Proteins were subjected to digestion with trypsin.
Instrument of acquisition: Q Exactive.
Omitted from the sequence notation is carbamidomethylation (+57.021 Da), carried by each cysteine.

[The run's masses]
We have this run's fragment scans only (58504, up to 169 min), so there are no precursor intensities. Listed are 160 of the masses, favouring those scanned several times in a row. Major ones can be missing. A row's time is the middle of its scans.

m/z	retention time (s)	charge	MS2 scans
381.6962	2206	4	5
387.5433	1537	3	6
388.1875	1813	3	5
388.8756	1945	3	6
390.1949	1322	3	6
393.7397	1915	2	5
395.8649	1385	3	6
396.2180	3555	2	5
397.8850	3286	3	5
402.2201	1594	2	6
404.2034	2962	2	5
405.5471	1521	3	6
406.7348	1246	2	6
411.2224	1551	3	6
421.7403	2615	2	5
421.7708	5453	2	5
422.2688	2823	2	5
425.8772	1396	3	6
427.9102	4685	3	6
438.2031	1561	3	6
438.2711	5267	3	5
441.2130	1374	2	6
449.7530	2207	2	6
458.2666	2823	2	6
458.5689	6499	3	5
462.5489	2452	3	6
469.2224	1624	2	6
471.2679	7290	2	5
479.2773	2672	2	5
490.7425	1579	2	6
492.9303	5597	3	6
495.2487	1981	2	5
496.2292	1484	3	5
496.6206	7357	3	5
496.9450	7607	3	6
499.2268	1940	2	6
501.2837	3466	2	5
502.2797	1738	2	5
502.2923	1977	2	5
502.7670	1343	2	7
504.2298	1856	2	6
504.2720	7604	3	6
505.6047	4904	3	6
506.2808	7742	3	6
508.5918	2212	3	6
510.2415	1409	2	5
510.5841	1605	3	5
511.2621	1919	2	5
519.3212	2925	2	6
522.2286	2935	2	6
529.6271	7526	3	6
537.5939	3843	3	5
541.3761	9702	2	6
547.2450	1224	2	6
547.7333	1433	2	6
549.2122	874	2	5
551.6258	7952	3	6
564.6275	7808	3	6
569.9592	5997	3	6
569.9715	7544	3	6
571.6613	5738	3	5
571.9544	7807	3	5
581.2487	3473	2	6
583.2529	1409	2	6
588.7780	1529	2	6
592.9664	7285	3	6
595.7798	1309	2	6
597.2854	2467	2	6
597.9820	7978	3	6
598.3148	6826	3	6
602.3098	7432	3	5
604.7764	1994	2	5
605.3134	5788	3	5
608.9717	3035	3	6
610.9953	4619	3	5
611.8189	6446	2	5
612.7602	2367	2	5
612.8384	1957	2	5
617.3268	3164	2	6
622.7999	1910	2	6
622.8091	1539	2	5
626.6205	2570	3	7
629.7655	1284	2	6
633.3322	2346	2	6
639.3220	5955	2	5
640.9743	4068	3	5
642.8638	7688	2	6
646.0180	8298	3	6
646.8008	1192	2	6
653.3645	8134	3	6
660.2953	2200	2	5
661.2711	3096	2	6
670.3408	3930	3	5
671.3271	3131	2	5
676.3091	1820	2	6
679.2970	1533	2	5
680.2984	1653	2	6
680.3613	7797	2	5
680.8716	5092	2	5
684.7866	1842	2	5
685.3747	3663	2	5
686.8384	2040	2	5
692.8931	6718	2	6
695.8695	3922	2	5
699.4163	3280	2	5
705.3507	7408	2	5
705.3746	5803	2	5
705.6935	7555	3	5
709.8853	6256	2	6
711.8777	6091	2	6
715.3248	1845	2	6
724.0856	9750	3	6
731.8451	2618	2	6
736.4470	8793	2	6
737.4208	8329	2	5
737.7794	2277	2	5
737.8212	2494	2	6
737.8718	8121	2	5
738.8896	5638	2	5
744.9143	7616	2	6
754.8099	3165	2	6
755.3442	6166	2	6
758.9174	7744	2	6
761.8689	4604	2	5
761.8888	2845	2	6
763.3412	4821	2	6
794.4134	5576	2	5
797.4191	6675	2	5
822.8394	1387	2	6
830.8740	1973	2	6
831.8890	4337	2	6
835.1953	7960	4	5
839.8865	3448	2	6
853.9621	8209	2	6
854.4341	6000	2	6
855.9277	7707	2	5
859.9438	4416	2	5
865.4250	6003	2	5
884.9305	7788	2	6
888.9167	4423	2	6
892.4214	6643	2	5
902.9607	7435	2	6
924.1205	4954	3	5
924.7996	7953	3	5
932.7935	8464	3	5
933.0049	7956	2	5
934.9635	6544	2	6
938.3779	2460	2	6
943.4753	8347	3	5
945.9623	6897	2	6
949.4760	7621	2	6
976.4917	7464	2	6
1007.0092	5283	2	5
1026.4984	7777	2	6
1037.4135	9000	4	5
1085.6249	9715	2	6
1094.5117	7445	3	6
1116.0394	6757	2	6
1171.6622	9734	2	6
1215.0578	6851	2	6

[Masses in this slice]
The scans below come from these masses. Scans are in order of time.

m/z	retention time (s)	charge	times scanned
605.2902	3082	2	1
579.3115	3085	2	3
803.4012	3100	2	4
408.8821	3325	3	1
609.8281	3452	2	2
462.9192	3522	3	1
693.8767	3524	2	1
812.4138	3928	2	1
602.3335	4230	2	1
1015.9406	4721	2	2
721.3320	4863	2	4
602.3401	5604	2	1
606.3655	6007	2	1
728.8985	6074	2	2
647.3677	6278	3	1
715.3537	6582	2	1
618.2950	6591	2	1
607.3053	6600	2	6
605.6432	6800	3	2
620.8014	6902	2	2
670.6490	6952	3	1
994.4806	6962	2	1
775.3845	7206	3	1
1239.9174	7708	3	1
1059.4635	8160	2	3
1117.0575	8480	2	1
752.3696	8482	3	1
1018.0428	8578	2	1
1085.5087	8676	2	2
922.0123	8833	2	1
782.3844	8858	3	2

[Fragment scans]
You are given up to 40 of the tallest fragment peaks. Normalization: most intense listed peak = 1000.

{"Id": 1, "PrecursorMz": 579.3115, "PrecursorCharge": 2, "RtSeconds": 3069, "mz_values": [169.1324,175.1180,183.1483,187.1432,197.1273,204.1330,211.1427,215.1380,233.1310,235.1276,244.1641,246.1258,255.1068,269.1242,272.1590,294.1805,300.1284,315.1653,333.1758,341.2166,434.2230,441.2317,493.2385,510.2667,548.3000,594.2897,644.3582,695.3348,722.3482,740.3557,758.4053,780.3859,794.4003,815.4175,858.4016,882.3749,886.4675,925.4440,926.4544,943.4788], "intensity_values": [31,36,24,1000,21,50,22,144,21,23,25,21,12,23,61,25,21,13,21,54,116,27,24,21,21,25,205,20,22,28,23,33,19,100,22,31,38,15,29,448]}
Potential peptides: no peptide assigned

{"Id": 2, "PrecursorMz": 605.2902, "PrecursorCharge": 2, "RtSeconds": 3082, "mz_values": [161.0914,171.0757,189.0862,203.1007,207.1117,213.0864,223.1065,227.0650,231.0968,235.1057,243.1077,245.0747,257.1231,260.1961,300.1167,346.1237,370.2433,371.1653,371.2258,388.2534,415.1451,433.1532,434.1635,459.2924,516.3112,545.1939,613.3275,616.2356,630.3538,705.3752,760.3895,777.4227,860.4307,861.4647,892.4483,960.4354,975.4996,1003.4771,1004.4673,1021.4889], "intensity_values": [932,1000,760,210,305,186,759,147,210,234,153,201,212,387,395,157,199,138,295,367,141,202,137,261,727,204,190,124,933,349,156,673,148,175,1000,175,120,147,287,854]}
Potential peptides: no confident match

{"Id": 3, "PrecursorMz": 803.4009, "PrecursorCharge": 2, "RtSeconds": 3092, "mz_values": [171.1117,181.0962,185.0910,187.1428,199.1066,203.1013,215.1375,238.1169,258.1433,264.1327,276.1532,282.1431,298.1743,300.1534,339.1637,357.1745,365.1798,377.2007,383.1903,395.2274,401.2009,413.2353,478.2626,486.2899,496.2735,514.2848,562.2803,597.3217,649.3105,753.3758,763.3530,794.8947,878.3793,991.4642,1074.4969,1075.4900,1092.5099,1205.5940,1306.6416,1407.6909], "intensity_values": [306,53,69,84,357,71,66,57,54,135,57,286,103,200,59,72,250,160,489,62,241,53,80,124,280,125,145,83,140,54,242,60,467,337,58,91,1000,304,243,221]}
Potential peptides: {"EGITSFENLPEELK": "possible, 45%"}
Annotated peaks:
mz,ion
383.1903,b4-H2O
878.3793,b8
991.4642,b9
1205.5940,y10
282.1431,b3-H2O
1306.6416,y11
401.2009,b4
300.1534,b3
597.3217,y5-H2O
357.1745,int. ENL
339.1637,int. ENL-H2O

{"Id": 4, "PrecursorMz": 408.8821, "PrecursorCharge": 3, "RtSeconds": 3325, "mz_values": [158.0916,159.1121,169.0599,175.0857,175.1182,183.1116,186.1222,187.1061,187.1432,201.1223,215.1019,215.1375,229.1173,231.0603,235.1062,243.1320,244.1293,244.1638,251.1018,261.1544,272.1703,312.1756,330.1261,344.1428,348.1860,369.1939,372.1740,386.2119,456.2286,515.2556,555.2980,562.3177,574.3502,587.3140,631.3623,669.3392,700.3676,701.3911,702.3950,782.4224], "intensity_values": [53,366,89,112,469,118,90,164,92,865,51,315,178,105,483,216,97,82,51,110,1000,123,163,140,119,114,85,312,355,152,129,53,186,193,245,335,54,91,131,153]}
Potential peptides: no confident match

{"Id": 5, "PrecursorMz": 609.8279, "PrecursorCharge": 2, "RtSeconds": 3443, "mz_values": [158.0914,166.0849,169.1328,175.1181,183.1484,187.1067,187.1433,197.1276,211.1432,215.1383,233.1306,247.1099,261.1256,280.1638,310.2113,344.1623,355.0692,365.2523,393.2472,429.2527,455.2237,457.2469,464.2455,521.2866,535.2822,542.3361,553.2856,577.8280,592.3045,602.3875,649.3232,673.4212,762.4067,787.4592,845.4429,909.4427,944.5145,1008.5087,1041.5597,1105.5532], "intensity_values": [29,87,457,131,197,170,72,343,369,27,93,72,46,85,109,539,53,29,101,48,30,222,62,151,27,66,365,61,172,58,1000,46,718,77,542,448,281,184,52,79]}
Potential peptides: {"VPLM[Oxidation]IGGATTSR": "confident, 99%"}
Annotated peaks:
mz,ion
649.3232,y7
762.4067,y8
845.4429,y9-CH4SO
169.1328,a2
909.4427,y9
211.1432,int. PL
197.1276,b2
457.2469,b4
183.1484,int. PL-CO
592.3045,y6
175.1181,y1
310.2113,b3
393.2472,b4-CH4SO
233.1306,int. LM[Oxidation]-CO
464.2455,y4
577.8280,parent-CH4SO++
429.2527,a4
261.1256,int. LM[Oxidation]
455.2237,y9++
158.0914,y1-NH3
535.2822,y5

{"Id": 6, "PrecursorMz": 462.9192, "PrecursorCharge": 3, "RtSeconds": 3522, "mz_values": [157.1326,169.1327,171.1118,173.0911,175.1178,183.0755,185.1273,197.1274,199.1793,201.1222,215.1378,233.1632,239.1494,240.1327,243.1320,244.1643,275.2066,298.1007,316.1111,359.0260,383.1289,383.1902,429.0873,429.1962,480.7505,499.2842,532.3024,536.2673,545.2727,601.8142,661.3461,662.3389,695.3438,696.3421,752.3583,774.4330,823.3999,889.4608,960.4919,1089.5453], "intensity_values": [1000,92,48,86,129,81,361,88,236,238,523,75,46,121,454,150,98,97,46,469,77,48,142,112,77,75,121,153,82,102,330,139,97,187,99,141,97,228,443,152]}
Potential peptides: {"ALIEADIEEQKK": "confident, 99%"}
Annotated peaks:
mz,ion
157.1326,a2
215.1378,int. IE-CO
243.1320,int. IE
960.4919,y8
185.1273,b2
661.3461,y5
889.4608,y7
536.2673,y9-H2O++
1089.5453,y9
774.4330,y6
532.3024,y4
429.1962,int. IEAD
601.8142,y10++
275.2066,y2
298.1007,int. EAD-H2O
545.2727,y9++
480.7505,y8++
316.1111,int. EAD

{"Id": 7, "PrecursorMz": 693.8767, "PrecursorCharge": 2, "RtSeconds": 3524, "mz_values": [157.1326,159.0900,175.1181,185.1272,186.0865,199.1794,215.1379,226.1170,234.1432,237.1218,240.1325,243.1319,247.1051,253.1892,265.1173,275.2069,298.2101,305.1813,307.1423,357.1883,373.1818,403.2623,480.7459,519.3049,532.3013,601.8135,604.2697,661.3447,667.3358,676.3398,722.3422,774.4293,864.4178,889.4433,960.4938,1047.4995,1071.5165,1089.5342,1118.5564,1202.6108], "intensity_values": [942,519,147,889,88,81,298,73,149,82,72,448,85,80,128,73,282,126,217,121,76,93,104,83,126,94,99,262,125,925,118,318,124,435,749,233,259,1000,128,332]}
Same neutral mass as scan 6, at another charge and at about the same time. Shared peaks include scan 6's y4, y5, y6, y7, y8, y8++, y9 and y10++.
Potential peptides: {"ALIEADIEEQKK": "confident, 99%"}
Annotated peaks:
mz,ion
1089.5342,y9
157.1326,a2
185.1272,b2
960.4938,y8
243.1319,int. IE
889.4433,y7
1202.6108,y10
774.4293,y6
215.1379,int. IE-CO
298.2101,b3
661.3447,y5
1071.5165,y9-H2O
532.3013,y4
480.7459,y8++
601.8135,y10++
403.2623,y3
275.2069,y2

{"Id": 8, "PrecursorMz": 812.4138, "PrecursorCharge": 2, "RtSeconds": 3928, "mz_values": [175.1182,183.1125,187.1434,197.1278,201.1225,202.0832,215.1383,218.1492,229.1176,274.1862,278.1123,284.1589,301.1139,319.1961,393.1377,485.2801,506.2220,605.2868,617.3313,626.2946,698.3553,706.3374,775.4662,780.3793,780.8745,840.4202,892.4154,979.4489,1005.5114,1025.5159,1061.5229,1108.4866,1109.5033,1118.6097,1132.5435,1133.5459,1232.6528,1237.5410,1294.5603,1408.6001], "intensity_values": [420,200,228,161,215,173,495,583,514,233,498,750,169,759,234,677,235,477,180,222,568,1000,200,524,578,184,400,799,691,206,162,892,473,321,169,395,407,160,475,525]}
Potential peptides: {"LDYNIDDKNTITAK": "confident, 99%"}
Annotated peaks:
mz,ion
319.1961,y3
1005.5114,y9
218.1492,y2
698.3553,y12++
229.1176,b2
1232.6528,y11
1118.6097,y10
506.2220,b4
393.1377,int. DYN
201.1225,a2
775.4662,y7

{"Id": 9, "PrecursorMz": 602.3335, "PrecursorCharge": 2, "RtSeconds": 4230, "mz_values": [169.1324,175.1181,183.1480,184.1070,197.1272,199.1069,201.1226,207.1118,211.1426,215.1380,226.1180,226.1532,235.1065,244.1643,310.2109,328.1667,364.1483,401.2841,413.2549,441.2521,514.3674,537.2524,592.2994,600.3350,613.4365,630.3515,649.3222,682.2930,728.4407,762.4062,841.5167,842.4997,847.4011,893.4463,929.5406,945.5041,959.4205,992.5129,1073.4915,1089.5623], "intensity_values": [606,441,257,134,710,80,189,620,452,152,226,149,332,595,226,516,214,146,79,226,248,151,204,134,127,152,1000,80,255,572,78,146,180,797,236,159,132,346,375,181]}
Potential peptides: {"VPLMIGGATTSR as its M+1 isotope": "confident, 99%"}
Annotated peaks:
mz,ion
649.3222,y7
893.4463,y9
197.1272,b2
169.1324,a2
762.4062,y8
211.1426,int. PL
175.1181,y1
183.1480,int. PL-CO
310.2109,b3
441.2521,b4
592.2994,y6
413.2549,a4

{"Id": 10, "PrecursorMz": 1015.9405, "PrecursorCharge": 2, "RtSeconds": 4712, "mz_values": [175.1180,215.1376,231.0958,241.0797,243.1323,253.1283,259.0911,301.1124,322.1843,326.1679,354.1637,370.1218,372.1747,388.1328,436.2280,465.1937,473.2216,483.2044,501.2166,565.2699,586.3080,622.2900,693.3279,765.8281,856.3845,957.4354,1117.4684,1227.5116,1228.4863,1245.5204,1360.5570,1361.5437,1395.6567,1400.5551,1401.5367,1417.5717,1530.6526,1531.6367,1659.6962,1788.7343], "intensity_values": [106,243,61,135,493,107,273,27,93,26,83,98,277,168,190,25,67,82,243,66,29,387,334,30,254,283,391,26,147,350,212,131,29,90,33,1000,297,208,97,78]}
Potential peptides: unknown

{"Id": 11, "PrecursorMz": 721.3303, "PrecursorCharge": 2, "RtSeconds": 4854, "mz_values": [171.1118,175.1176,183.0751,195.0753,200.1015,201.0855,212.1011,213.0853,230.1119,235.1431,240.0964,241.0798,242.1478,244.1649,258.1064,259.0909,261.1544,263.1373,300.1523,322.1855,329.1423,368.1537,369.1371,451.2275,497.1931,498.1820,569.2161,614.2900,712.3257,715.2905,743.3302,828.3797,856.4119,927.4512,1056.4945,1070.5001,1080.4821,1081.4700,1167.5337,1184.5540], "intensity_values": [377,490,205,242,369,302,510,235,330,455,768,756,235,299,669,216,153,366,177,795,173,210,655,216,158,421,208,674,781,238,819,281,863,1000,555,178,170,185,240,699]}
Potential peptides: {"QEQEALEYEFR": "confident, 99%"}
Annotated peaks:
mz,ion
927.4512,y7
856.4119,y6
743.3302,y5
322.1855,y2
712.3257,parent-H2O++
240.0964,b2-H2O
241.0798,b2-NH3
1184.5540,y9
614.2900,y4
258.1064,b2
369.1371,b3-NH3
1056.4945,y8
175.1176,y1
498.1820,b4-NH3
230.1119,a2
201.0855,int. EA
1167.5337,y9-NH3
451.2275,y3
368.1537,b3-H2O
569.2161,b5-NH3
183.0751,int. EA-H2O
329.1423,int. QEA
497.1931,b4-H2O

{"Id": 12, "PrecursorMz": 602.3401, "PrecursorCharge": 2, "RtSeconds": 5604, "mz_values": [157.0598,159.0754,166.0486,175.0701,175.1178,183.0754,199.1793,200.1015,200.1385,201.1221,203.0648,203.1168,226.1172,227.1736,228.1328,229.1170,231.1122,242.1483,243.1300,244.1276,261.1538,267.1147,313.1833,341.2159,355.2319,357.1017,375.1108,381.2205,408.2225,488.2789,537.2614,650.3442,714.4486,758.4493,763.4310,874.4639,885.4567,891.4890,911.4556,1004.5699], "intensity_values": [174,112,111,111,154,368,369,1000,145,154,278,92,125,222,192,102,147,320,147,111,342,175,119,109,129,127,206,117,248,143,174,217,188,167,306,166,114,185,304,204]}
Potential peptides: {"AQIQIIEFNK": "confident, 99%"}
Annotated peaks:
mz,ion
200.1015,b2
199.1793,int. II-CO
183.0754,b2-NH3
261.1538,y2
242.1483,int. QI
763.4310,y6
408.2225,y3
227.1736,int. II
650.3442,y5
1004.5699,y8
891.4890,y7
537.2614,y4
874.4639,y7-NH3
243.1300,int. IE
355.2319,int. IQI
313.1833,b3
244.1276,y2-NH3

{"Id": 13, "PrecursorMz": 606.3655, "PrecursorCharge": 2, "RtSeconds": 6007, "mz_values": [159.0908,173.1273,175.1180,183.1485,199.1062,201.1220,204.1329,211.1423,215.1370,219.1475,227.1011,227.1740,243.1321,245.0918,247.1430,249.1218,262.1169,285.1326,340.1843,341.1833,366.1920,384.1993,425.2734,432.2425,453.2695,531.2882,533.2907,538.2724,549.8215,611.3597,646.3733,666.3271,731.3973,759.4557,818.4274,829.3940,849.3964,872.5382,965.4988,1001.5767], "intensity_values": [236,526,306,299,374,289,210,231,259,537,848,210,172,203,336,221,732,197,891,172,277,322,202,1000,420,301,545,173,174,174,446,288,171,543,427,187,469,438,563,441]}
Potential peptides: {"LPELLITPSTK": "confident, 99%"}
Annotated peaks:
mz,ion
432.2425,y4
340.1843,b3
533.2907,y5
759.4557,y7
646.3733,y6
1001.5767,y9
872.5382,y8
453.2695,b4
183.1485,a2
211.1423,b2
425.2734,a4
549.8215,y10++

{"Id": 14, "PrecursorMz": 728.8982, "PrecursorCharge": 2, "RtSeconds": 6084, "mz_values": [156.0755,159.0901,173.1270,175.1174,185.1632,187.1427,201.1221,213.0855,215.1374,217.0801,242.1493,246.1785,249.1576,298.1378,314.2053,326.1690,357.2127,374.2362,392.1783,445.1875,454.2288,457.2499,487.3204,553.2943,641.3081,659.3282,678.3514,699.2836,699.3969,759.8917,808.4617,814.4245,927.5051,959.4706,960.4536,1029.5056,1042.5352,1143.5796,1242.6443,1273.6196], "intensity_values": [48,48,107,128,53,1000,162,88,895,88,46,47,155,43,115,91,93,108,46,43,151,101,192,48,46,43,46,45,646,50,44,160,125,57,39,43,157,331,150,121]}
Potential peptides: unassigned

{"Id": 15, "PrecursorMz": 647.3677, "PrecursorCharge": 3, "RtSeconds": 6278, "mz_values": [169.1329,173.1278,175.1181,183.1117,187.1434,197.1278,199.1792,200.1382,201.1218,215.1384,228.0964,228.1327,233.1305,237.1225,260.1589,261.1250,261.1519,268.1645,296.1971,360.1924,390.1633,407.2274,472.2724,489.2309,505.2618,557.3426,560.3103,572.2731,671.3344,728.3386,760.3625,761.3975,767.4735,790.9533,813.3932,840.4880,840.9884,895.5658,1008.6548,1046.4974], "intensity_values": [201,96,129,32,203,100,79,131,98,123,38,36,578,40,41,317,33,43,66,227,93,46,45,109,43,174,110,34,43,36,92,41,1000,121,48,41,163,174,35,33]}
Potential peptides: {"M[Oxidation]LVTVDEQLKPLPVSVR": "confident, 99%"}
Annotated peaks:
mz,ion
767.4735,y7
233.1305,a2
261.1250,b2
360.1924,b3
895.5658,y8
557.3426,y5
175.1181,y1
790.9533,y14++
560.3103,b5
197.1278,b2-CH4SO
201.1218,int. VT
173.1278,int. VT-CO
296.1971,b3-CH4SO
840.4880,y15++
1008.6548,y9
183.1117,int. VT-H2O

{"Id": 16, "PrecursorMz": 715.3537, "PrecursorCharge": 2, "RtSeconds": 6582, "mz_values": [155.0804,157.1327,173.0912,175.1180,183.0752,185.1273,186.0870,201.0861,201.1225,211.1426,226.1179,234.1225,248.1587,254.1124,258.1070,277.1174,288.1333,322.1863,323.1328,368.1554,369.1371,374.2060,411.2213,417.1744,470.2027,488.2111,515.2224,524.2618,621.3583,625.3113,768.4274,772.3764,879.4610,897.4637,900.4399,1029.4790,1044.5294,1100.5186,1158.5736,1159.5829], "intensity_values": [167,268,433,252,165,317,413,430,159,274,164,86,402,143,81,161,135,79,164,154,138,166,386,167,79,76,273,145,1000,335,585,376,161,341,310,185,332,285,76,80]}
Potential peptides: {"EAANFEFPLYTK": "confident, 99%"}
Annotated peaks:
mz,ion
621.3583,y5
768.4274,y6
173.0912,a2
201.0861,b2
186.0870,int. AN
248.1587,y2
411.2213,y3
897.4637,y7
1044.5294,y8
211.1426,int. PL
515.2224,b5-H2O
374.2060,int. PLY
183.0752,b2-H2O
879.4610,y7-H2O
277.1174,int. FE
368.1554,b4-H2O
254.1124,b3-H2O
369.1371,b4-NH3
1159.5829,y9 iso1
1158.5736,y9

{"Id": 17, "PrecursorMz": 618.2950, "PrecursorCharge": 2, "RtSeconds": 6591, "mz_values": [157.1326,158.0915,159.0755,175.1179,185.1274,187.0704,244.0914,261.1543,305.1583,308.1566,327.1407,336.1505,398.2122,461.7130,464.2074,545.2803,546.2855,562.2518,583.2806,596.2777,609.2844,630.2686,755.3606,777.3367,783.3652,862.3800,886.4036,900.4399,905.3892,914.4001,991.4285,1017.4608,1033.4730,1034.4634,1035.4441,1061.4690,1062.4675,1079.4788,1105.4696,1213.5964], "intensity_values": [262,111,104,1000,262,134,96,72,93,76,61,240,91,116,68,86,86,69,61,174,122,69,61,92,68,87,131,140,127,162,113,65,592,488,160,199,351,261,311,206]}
Potential peptides: {"IAEQFTAMFR with a sodium ion in place of a proton (+21.982 Da) (unlocalised)": "probable, 90%"}
Annotated peaks:
mz,ion
175.1179,y1
1033.4730,a9
1105.4696,y9-NH3
157.1326,a2
185.1274,b2
336.1505,b3
1061.4690,b9
914.4001,b8
900.4399,y7
886.4036,a8
609.2844,parent-H2O++
158.0915,y1-NH3
305.1583,y2-NH3
308.1566,a3
783.3652,b7
464.2074,b4
755.3606,a7

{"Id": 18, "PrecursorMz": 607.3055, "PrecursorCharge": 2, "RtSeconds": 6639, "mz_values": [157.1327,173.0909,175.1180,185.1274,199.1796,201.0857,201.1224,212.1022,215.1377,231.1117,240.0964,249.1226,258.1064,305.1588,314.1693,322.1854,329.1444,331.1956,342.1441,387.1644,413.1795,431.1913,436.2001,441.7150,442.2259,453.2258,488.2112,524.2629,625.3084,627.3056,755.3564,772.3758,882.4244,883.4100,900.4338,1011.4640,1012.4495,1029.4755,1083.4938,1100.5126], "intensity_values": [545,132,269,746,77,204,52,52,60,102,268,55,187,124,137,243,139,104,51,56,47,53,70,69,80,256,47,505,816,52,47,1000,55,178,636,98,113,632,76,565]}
Compared with scan 17, this peptide measures about 21.98 Da lighter. Shared peaks include that scan's b2, y1 and y7. Moved by the same mass: scan 17's b3 to 314.1693, b4 to 442.2259.
Potential peptides: {"IAEQFTAMFR": "confident, 99%"}
Annotated peaks:
mz,ion
772.3758,y6
625.3084,y5
185.1274,b2
900.4338,y7
1029.4755,y8
1100.5126,y9
157.1327,a2
524.2629,y4
175.1180,y1
240.0964,int. EQ-H2O
453.2258,y3
322.1854,y2
201.0857,int. AE
258.1064,int. EQ
883.4100,y7-NH3
329.1444,int. AEQ
314.1693,b3
173.0909,int. TA
305.1588,y2-NH3
1012.4495,y8-NH3
231.1117,int. FT-H2O
1011.4640,y8-H2O
442.2259,b4
1083.4938,y9-NH3
436.2001,y3-NH3
441.7150,y7-H2O++
882.4244,y7-H2O
249.1226,int. FT
755.3564,y6-NH3

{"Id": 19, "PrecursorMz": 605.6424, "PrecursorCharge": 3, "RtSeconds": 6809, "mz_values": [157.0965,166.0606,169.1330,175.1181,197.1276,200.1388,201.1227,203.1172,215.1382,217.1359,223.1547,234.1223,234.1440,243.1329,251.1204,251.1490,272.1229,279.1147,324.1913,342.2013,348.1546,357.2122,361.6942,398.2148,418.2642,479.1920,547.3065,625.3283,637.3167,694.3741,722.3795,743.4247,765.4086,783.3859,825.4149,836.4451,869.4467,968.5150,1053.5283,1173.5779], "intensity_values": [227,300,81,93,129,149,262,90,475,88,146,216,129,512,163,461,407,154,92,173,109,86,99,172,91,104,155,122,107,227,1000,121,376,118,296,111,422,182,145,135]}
Potential peptides: {"IHFMLSSYAPVISAEK plus a sodium ion in place of a proton (+21.982 Da), site not determined": "possible, 40%"}
Annotated peaks:
mz,ion
251.1490,b2
765.4086,y7
398.2148,b3
223.1547,a2
1173.5779,y11
836.4451,y8

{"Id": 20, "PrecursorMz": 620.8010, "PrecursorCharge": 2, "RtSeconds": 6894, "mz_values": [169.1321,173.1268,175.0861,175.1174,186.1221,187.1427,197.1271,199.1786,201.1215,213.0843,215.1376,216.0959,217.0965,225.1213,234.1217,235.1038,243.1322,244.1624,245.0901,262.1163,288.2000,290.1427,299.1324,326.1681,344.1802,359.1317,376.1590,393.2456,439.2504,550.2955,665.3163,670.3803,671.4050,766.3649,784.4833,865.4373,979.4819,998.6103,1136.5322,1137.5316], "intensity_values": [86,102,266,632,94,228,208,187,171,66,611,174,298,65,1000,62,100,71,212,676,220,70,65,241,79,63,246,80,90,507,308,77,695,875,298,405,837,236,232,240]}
Potential peptides: {"NFNVTDFIDR": "confident, 99%"}
Annotated peaks:
mz,ion
234.1217,a2
766.3649,y6
979.4819,y8
262.1163,b2
175.1174,y1
550.2955,y4
865.4373,y7
665.3163,y5
376.1590,b3
245.0901,b2-NH3
201.1215,int. VT
173.1268,int. VT-CO
290.1427,y2
359.1317,b3-NH3

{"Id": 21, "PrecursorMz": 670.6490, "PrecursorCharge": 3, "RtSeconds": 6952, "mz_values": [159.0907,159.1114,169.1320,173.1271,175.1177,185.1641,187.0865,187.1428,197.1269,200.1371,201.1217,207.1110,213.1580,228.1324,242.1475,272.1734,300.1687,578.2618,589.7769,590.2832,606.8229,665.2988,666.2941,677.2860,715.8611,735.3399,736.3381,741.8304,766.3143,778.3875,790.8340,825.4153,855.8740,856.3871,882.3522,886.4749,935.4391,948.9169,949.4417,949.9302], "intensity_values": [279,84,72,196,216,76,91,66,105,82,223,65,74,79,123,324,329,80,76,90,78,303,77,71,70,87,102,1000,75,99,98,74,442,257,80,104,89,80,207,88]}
Potential peptides: {"IWLDPNEVNEISMANSR plus a sodium ion in place of a proton (+21.982 Da), site not determined": "possible, 40%"}
Annotated peaks:
mz,ion
741.8304,y13++
855.8740,y15++
300.1687,b2
272.1734,a2
665.2988,y6
159.0907,imm(W)
201.1217,int. IS
175.1177,y1
173.1271,int. IS-CO
778.3875,y7
790.8340,y14-NH3++
578.2618,y5
948.9169,y16++

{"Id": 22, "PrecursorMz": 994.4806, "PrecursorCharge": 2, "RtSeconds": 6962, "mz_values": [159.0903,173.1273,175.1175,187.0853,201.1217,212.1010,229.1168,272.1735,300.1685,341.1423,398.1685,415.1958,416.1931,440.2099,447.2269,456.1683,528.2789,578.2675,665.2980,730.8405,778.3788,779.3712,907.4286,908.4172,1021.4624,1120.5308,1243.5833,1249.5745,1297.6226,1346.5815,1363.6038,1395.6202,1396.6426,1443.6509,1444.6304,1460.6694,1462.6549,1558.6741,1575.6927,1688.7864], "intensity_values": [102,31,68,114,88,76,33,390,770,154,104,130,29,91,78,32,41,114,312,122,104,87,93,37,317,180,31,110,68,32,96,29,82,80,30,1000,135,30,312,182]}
Potential peptides: {"IWLDPNEVNEISMANSR": "confident, 99%"}
Annotated peaks:
mz,ion
1460.6694,y13
300.1685,b2
272.1735,a2
1021.4624,y9
665.2980,y6
1575.6927,y14
1688.7864,y15
1120.5308,y10
341.1423,int. PNE
415.1958,int. WLD
730.8405,y13++
578.2675,y5
1249.5745,y11
778.3788,y7
159.0903,imm(W)
1363.6038,y12
907.4286,y8
440.2099,int. LDPN
201.1217,int. IS
1443.6509,y13-NH3
447.2269,y4
212.1010,int. PN
175.1175,y1
528.2789,b4
229.1168,int. LD
456.1683,int. DPNE
1346.5815,y12-NH3
173.1273,int. IS-CO
1558.6741,y14-NH3

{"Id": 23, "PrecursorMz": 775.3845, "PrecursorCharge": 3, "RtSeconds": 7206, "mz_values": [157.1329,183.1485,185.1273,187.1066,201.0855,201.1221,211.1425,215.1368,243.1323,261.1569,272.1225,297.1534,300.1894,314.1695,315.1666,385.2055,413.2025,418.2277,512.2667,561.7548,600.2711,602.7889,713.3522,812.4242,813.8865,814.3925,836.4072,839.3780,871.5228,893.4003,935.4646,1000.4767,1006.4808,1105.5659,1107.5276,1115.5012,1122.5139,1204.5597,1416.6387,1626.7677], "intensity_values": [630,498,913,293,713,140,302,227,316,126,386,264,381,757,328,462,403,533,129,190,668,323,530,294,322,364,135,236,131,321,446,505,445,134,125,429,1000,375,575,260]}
Potential peptides: {"LAEALEAPISDVDGMVIGGHSDK": "probable, 90%"}
Annotated peaks:
mz,ion
185.1273,b2
314.1695,b3
201.0855,int. AE
600.2711,y6
157.1329,a2
1416.6387,y14
713.3522,y7
1000.4767,y10
183.1485,int. PI-CO
385.2055,b4
1115.5012,y11
413.2025,int. PISD
272.1225,int. AEA
814.3925,y16++ iso1
813.8865,y16++
243.1323,int. LE
211.1425,int. PI
812.4242,y8
1626.7677,y16
215.1368,int. LE-CO
201.1221,int. IS
512.2667,int. PISDV

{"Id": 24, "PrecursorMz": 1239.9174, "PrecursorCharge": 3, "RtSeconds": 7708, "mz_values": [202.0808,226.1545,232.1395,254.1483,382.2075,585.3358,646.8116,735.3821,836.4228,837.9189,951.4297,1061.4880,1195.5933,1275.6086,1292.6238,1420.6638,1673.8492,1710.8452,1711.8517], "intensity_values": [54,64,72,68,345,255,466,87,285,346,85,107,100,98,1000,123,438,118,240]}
Potential peptides: no confident match

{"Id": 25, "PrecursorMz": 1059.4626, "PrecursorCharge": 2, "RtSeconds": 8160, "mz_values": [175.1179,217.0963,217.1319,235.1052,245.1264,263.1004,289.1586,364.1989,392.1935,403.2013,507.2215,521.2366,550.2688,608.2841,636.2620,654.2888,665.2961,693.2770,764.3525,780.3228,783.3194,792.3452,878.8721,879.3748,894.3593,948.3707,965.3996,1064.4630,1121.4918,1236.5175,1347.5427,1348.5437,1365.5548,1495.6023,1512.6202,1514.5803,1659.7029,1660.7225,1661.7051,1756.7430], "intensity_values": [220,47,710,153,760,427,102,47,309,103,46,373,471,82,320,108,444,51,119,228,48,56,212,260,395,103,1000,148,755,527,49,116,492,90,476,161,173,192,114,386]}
Potential peptides: no peptide assigned

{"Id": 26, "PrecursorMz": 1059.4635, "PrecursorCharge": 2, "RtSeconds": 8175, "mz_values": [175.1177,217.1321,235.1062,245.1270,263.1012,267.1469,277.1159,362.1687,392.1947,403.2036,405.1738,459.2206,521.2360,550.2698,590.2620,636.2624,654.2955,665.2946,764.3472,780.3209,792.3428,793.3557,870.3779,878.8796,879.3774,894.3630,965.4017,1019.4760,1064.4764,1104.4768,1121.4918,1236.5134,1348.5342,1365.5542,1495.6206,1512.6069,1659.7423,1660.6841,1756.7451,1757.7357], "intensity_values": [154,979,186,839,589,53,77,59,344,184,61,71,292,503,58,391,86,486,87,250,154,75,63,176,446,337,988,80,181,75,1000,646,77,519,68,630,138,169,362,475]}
Potential peptides: unknown

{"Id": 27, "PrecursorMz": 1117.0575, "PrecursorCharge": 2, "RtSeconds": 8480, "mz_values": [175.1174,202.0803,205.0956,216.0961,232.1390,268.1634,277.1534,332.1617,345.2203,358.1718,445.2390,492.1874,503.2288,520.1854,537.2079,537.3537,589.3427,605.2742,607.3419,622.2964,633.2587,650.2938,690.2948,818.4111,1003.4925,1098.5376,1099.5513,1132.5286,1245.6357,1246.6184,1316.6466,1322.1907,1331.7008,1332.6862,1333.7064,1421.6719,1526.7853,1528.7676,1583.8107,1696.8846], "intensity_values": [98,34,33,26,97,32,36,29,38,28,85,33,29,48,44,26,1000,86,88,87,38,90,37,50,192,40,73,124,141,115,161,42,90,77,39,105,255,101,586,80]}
Potential peptides: {"FGMSNIGPLALEGQGGDPFLGR": "confident, 99%"}
Annotated peaks:
mz,ion
589.3427,y5
1583.8107,y16
1526.7853,y15
1003.4925,y10
1316.6466,y13
1132.5286,y11
175.1174,y1
232.1390,y2
650.2938,b6
622.2964,a6
1696.8846,y17
818.4111,y8
520.1854,b5-NH3
537.2079,b5
345.2203,y3
633.2587,b6-NH3
690.2948,b7-NH3
202.0803,int. SN
205.0956,b2
268.1634,int. IGP

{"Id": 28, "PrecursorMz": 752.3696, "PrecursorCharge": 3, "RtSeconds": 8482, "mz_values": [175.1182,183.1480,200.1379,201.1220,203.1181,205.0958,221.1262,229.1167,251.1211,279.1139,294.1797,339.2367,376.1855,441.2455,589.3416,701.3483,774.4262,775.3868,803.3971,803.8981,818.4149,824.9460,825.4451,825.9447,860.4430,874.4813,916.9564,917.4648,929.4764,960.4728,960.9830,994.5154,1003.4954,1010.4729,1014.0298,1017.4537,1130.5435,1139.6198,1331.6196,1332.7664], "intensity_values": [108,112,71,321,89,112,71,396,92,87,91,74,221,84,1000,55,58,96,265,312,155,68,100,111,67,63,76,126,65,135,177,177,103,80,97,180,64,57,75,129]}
Potential peptides: {"FGMSNIGPLALEGQGGDPFLGR with a sodium ion in place of a proton (+21.982 Da) (unlocalised)": "possible, 40%"}
Annotated peaks:
mz,ion
589.3416,y5
803.8981,y16++ iso1
803.3971,y16++
960.9830,y19++ iso1
818.4149,y8
960.4728,y19++
917.4648,b9
205.0958,b2
175.1182,y1
1003.4954,y10
916.9564,y18++

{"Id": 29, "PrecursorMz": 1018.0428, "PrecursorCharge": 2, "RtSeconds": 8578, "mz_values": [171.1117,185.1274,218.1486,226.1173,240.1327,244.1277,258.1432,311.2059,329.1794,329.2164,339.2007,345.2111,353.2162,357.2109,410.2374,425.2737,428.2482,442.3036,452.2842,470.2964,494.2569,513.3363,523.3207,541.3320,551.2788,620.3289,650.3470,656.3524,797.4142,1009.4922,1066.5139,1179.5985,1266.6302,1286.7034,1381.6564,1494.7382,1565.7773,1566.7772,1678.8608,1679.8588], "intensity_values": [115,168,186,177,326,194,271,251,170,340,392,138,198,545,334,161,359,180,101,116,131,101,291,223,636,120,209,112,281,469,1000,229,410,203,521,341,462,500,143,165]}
Potential peptides: no peptide assigned

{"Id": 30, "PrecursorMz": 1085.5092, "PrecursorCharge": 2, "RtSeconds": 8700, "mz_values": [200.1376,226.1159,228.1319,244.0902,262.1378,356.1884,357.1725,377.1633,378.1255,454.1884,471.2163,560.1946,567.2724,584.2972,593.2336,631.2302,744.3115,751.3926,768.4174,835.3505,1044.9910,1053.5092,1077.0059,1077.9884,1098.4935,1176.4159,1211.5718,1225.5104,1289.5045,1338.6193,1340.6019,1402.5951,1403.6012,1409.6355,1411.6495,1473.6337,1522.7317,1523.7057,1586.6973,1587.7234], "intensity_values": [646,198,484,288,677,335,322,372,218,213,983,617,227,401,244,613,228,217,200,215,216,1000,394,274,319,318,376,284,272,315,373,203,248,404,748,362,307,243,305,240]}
Potential peptides: {"NLQDIIAILGM[Oxidation]DELSEDDK with a sodium ion in place of a proton (+21.982 Da) (unlocalised)": "probable, 90%"}
Annotated peaks:
mz,ion
1053.5092,parent-CH4SO++
471.2163,b4
262.1378,y2
200.1376,a2
560.1946,y9++
228.1319,b2
1409.6355,y13-CH4SO
584.2972,b5
1077.0059,parent-NH3++
377.1633,y3
1473.6337,y13
356.1884,b3
357.1725,int. LQD
1176.4159,y10
1586.6973,y14
244.0902,int. QD
1225.5104,y11-CH4SO
1289.5045,y11
1403.6012,y12 iso1
593.2336,y5
567.2724,b5-NH3
751.3926,b7-NH3
835.3505,y7
454.1884,b4-NH3
1402.5951,y12
768.4174,b7

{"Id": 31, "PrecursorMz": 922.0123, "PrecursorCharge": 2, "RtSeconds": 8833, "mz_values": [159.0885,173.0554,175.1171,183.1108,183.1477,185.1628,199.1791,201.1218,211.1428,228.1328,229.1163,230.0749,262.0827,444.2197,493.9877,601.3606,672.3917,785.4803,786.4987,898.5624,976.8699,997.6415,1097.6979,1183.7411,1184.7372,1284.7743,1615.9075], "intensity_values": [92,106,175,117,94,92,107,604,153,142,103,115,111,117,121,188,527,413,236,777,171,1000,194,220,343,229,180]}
Potential peptides: {"EVGDGTTSVVILAAELLR": "confident, 99%"}
Annotated peaks:
mz,ion
898.5624,y8
201.1218,a2
672.3917,y6
785.4803,y7
1284.7743,y12
601.3606,y5
175.1171,y1
230.0749,int. GDG
173.0554,int. GD
229.1163,b2

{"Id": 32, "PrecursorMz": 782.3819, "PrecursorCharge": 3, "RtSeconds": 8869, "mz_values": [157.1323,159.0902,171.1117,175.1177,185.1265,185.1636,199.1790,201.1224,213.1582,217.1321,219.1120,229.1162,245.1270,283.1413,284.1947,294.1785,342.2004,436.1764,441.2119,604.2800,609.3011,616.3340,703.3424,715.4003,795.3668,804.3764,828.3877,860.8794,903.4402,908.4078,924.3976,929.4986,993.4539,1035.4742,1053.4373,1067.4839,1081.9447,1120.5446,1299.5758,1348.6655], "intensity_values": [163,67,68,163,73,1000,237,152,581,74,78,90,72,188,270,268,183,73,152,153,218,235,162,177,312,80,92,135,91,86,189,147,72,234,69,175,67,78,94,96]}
Potential peptides: unidentified

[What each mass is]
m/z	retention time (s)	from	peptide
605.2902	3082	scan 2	unknown
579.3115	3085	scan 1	unknown
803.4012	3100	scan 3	EGITSFENLPEELK (only a guess)
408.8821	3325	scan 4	unknown
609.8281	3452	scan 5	VPLM[Oxidation]IGGATTSR
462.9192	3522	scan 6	ALIEADIEEQKK
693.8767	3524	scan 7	ALIEADIEEQKK
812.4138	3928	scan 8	LDYNIDDKNTITAK
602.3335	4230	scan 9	VPLMIGGATTSR as its M+1 isotope
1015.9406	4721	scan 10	unknown
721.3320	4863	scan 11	QEQEALEYEFR
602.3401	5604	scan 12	AQIQIIEFNK
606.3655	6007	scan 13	LPELLITPSTK
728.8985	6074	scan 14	unknown
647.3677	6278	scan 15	M[Oxidation]LVTVDEQLKPLPVSVR
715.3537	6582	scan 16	EAANFEFPLYTK
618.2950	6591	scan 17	IAEQFTAMFR with a sodium ion in place of a proton (+21.982 Da) (unlocalised)
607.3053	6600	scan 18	IAEQFTAMFR
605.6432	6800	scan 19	IHFMLSSYAPVISAEK with a sodium ion in place of a proton (+21.982 Da); the site is not settled (only a guess)
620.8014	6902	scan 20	NFNVTDFIDR
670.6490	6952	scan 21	IWLDPNEVNEISMANSR + a sodium ion in place of a proton (+21.982 Da) (site open) (only a guess)
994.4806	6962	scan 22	IWLDPNEVNEISMANSR
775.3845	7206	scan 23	LAEALEAPISDVDGMVIGGHSDK
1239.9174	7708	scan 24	unknown
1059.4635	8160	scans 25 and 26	unknown
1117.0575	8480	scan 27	FGMSNIGPLALEGQGGDPFLGR
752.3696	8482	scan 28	FGMSNIGPLALEGQGGDPFLGR and a sodium ion in place of a proton (+21.982 Da), position not fixed by the fragments (only a guess)
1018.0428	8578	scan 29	unknown
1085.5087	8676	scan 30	NLQDIIAILGM[Oxidation]DELSEDDK, carrying a sodium ion in place of a proton (+21.982 Da) at an undetermined site
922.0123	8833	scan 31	EVGDGTTSVVILAAELLR
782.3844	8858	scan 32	unknown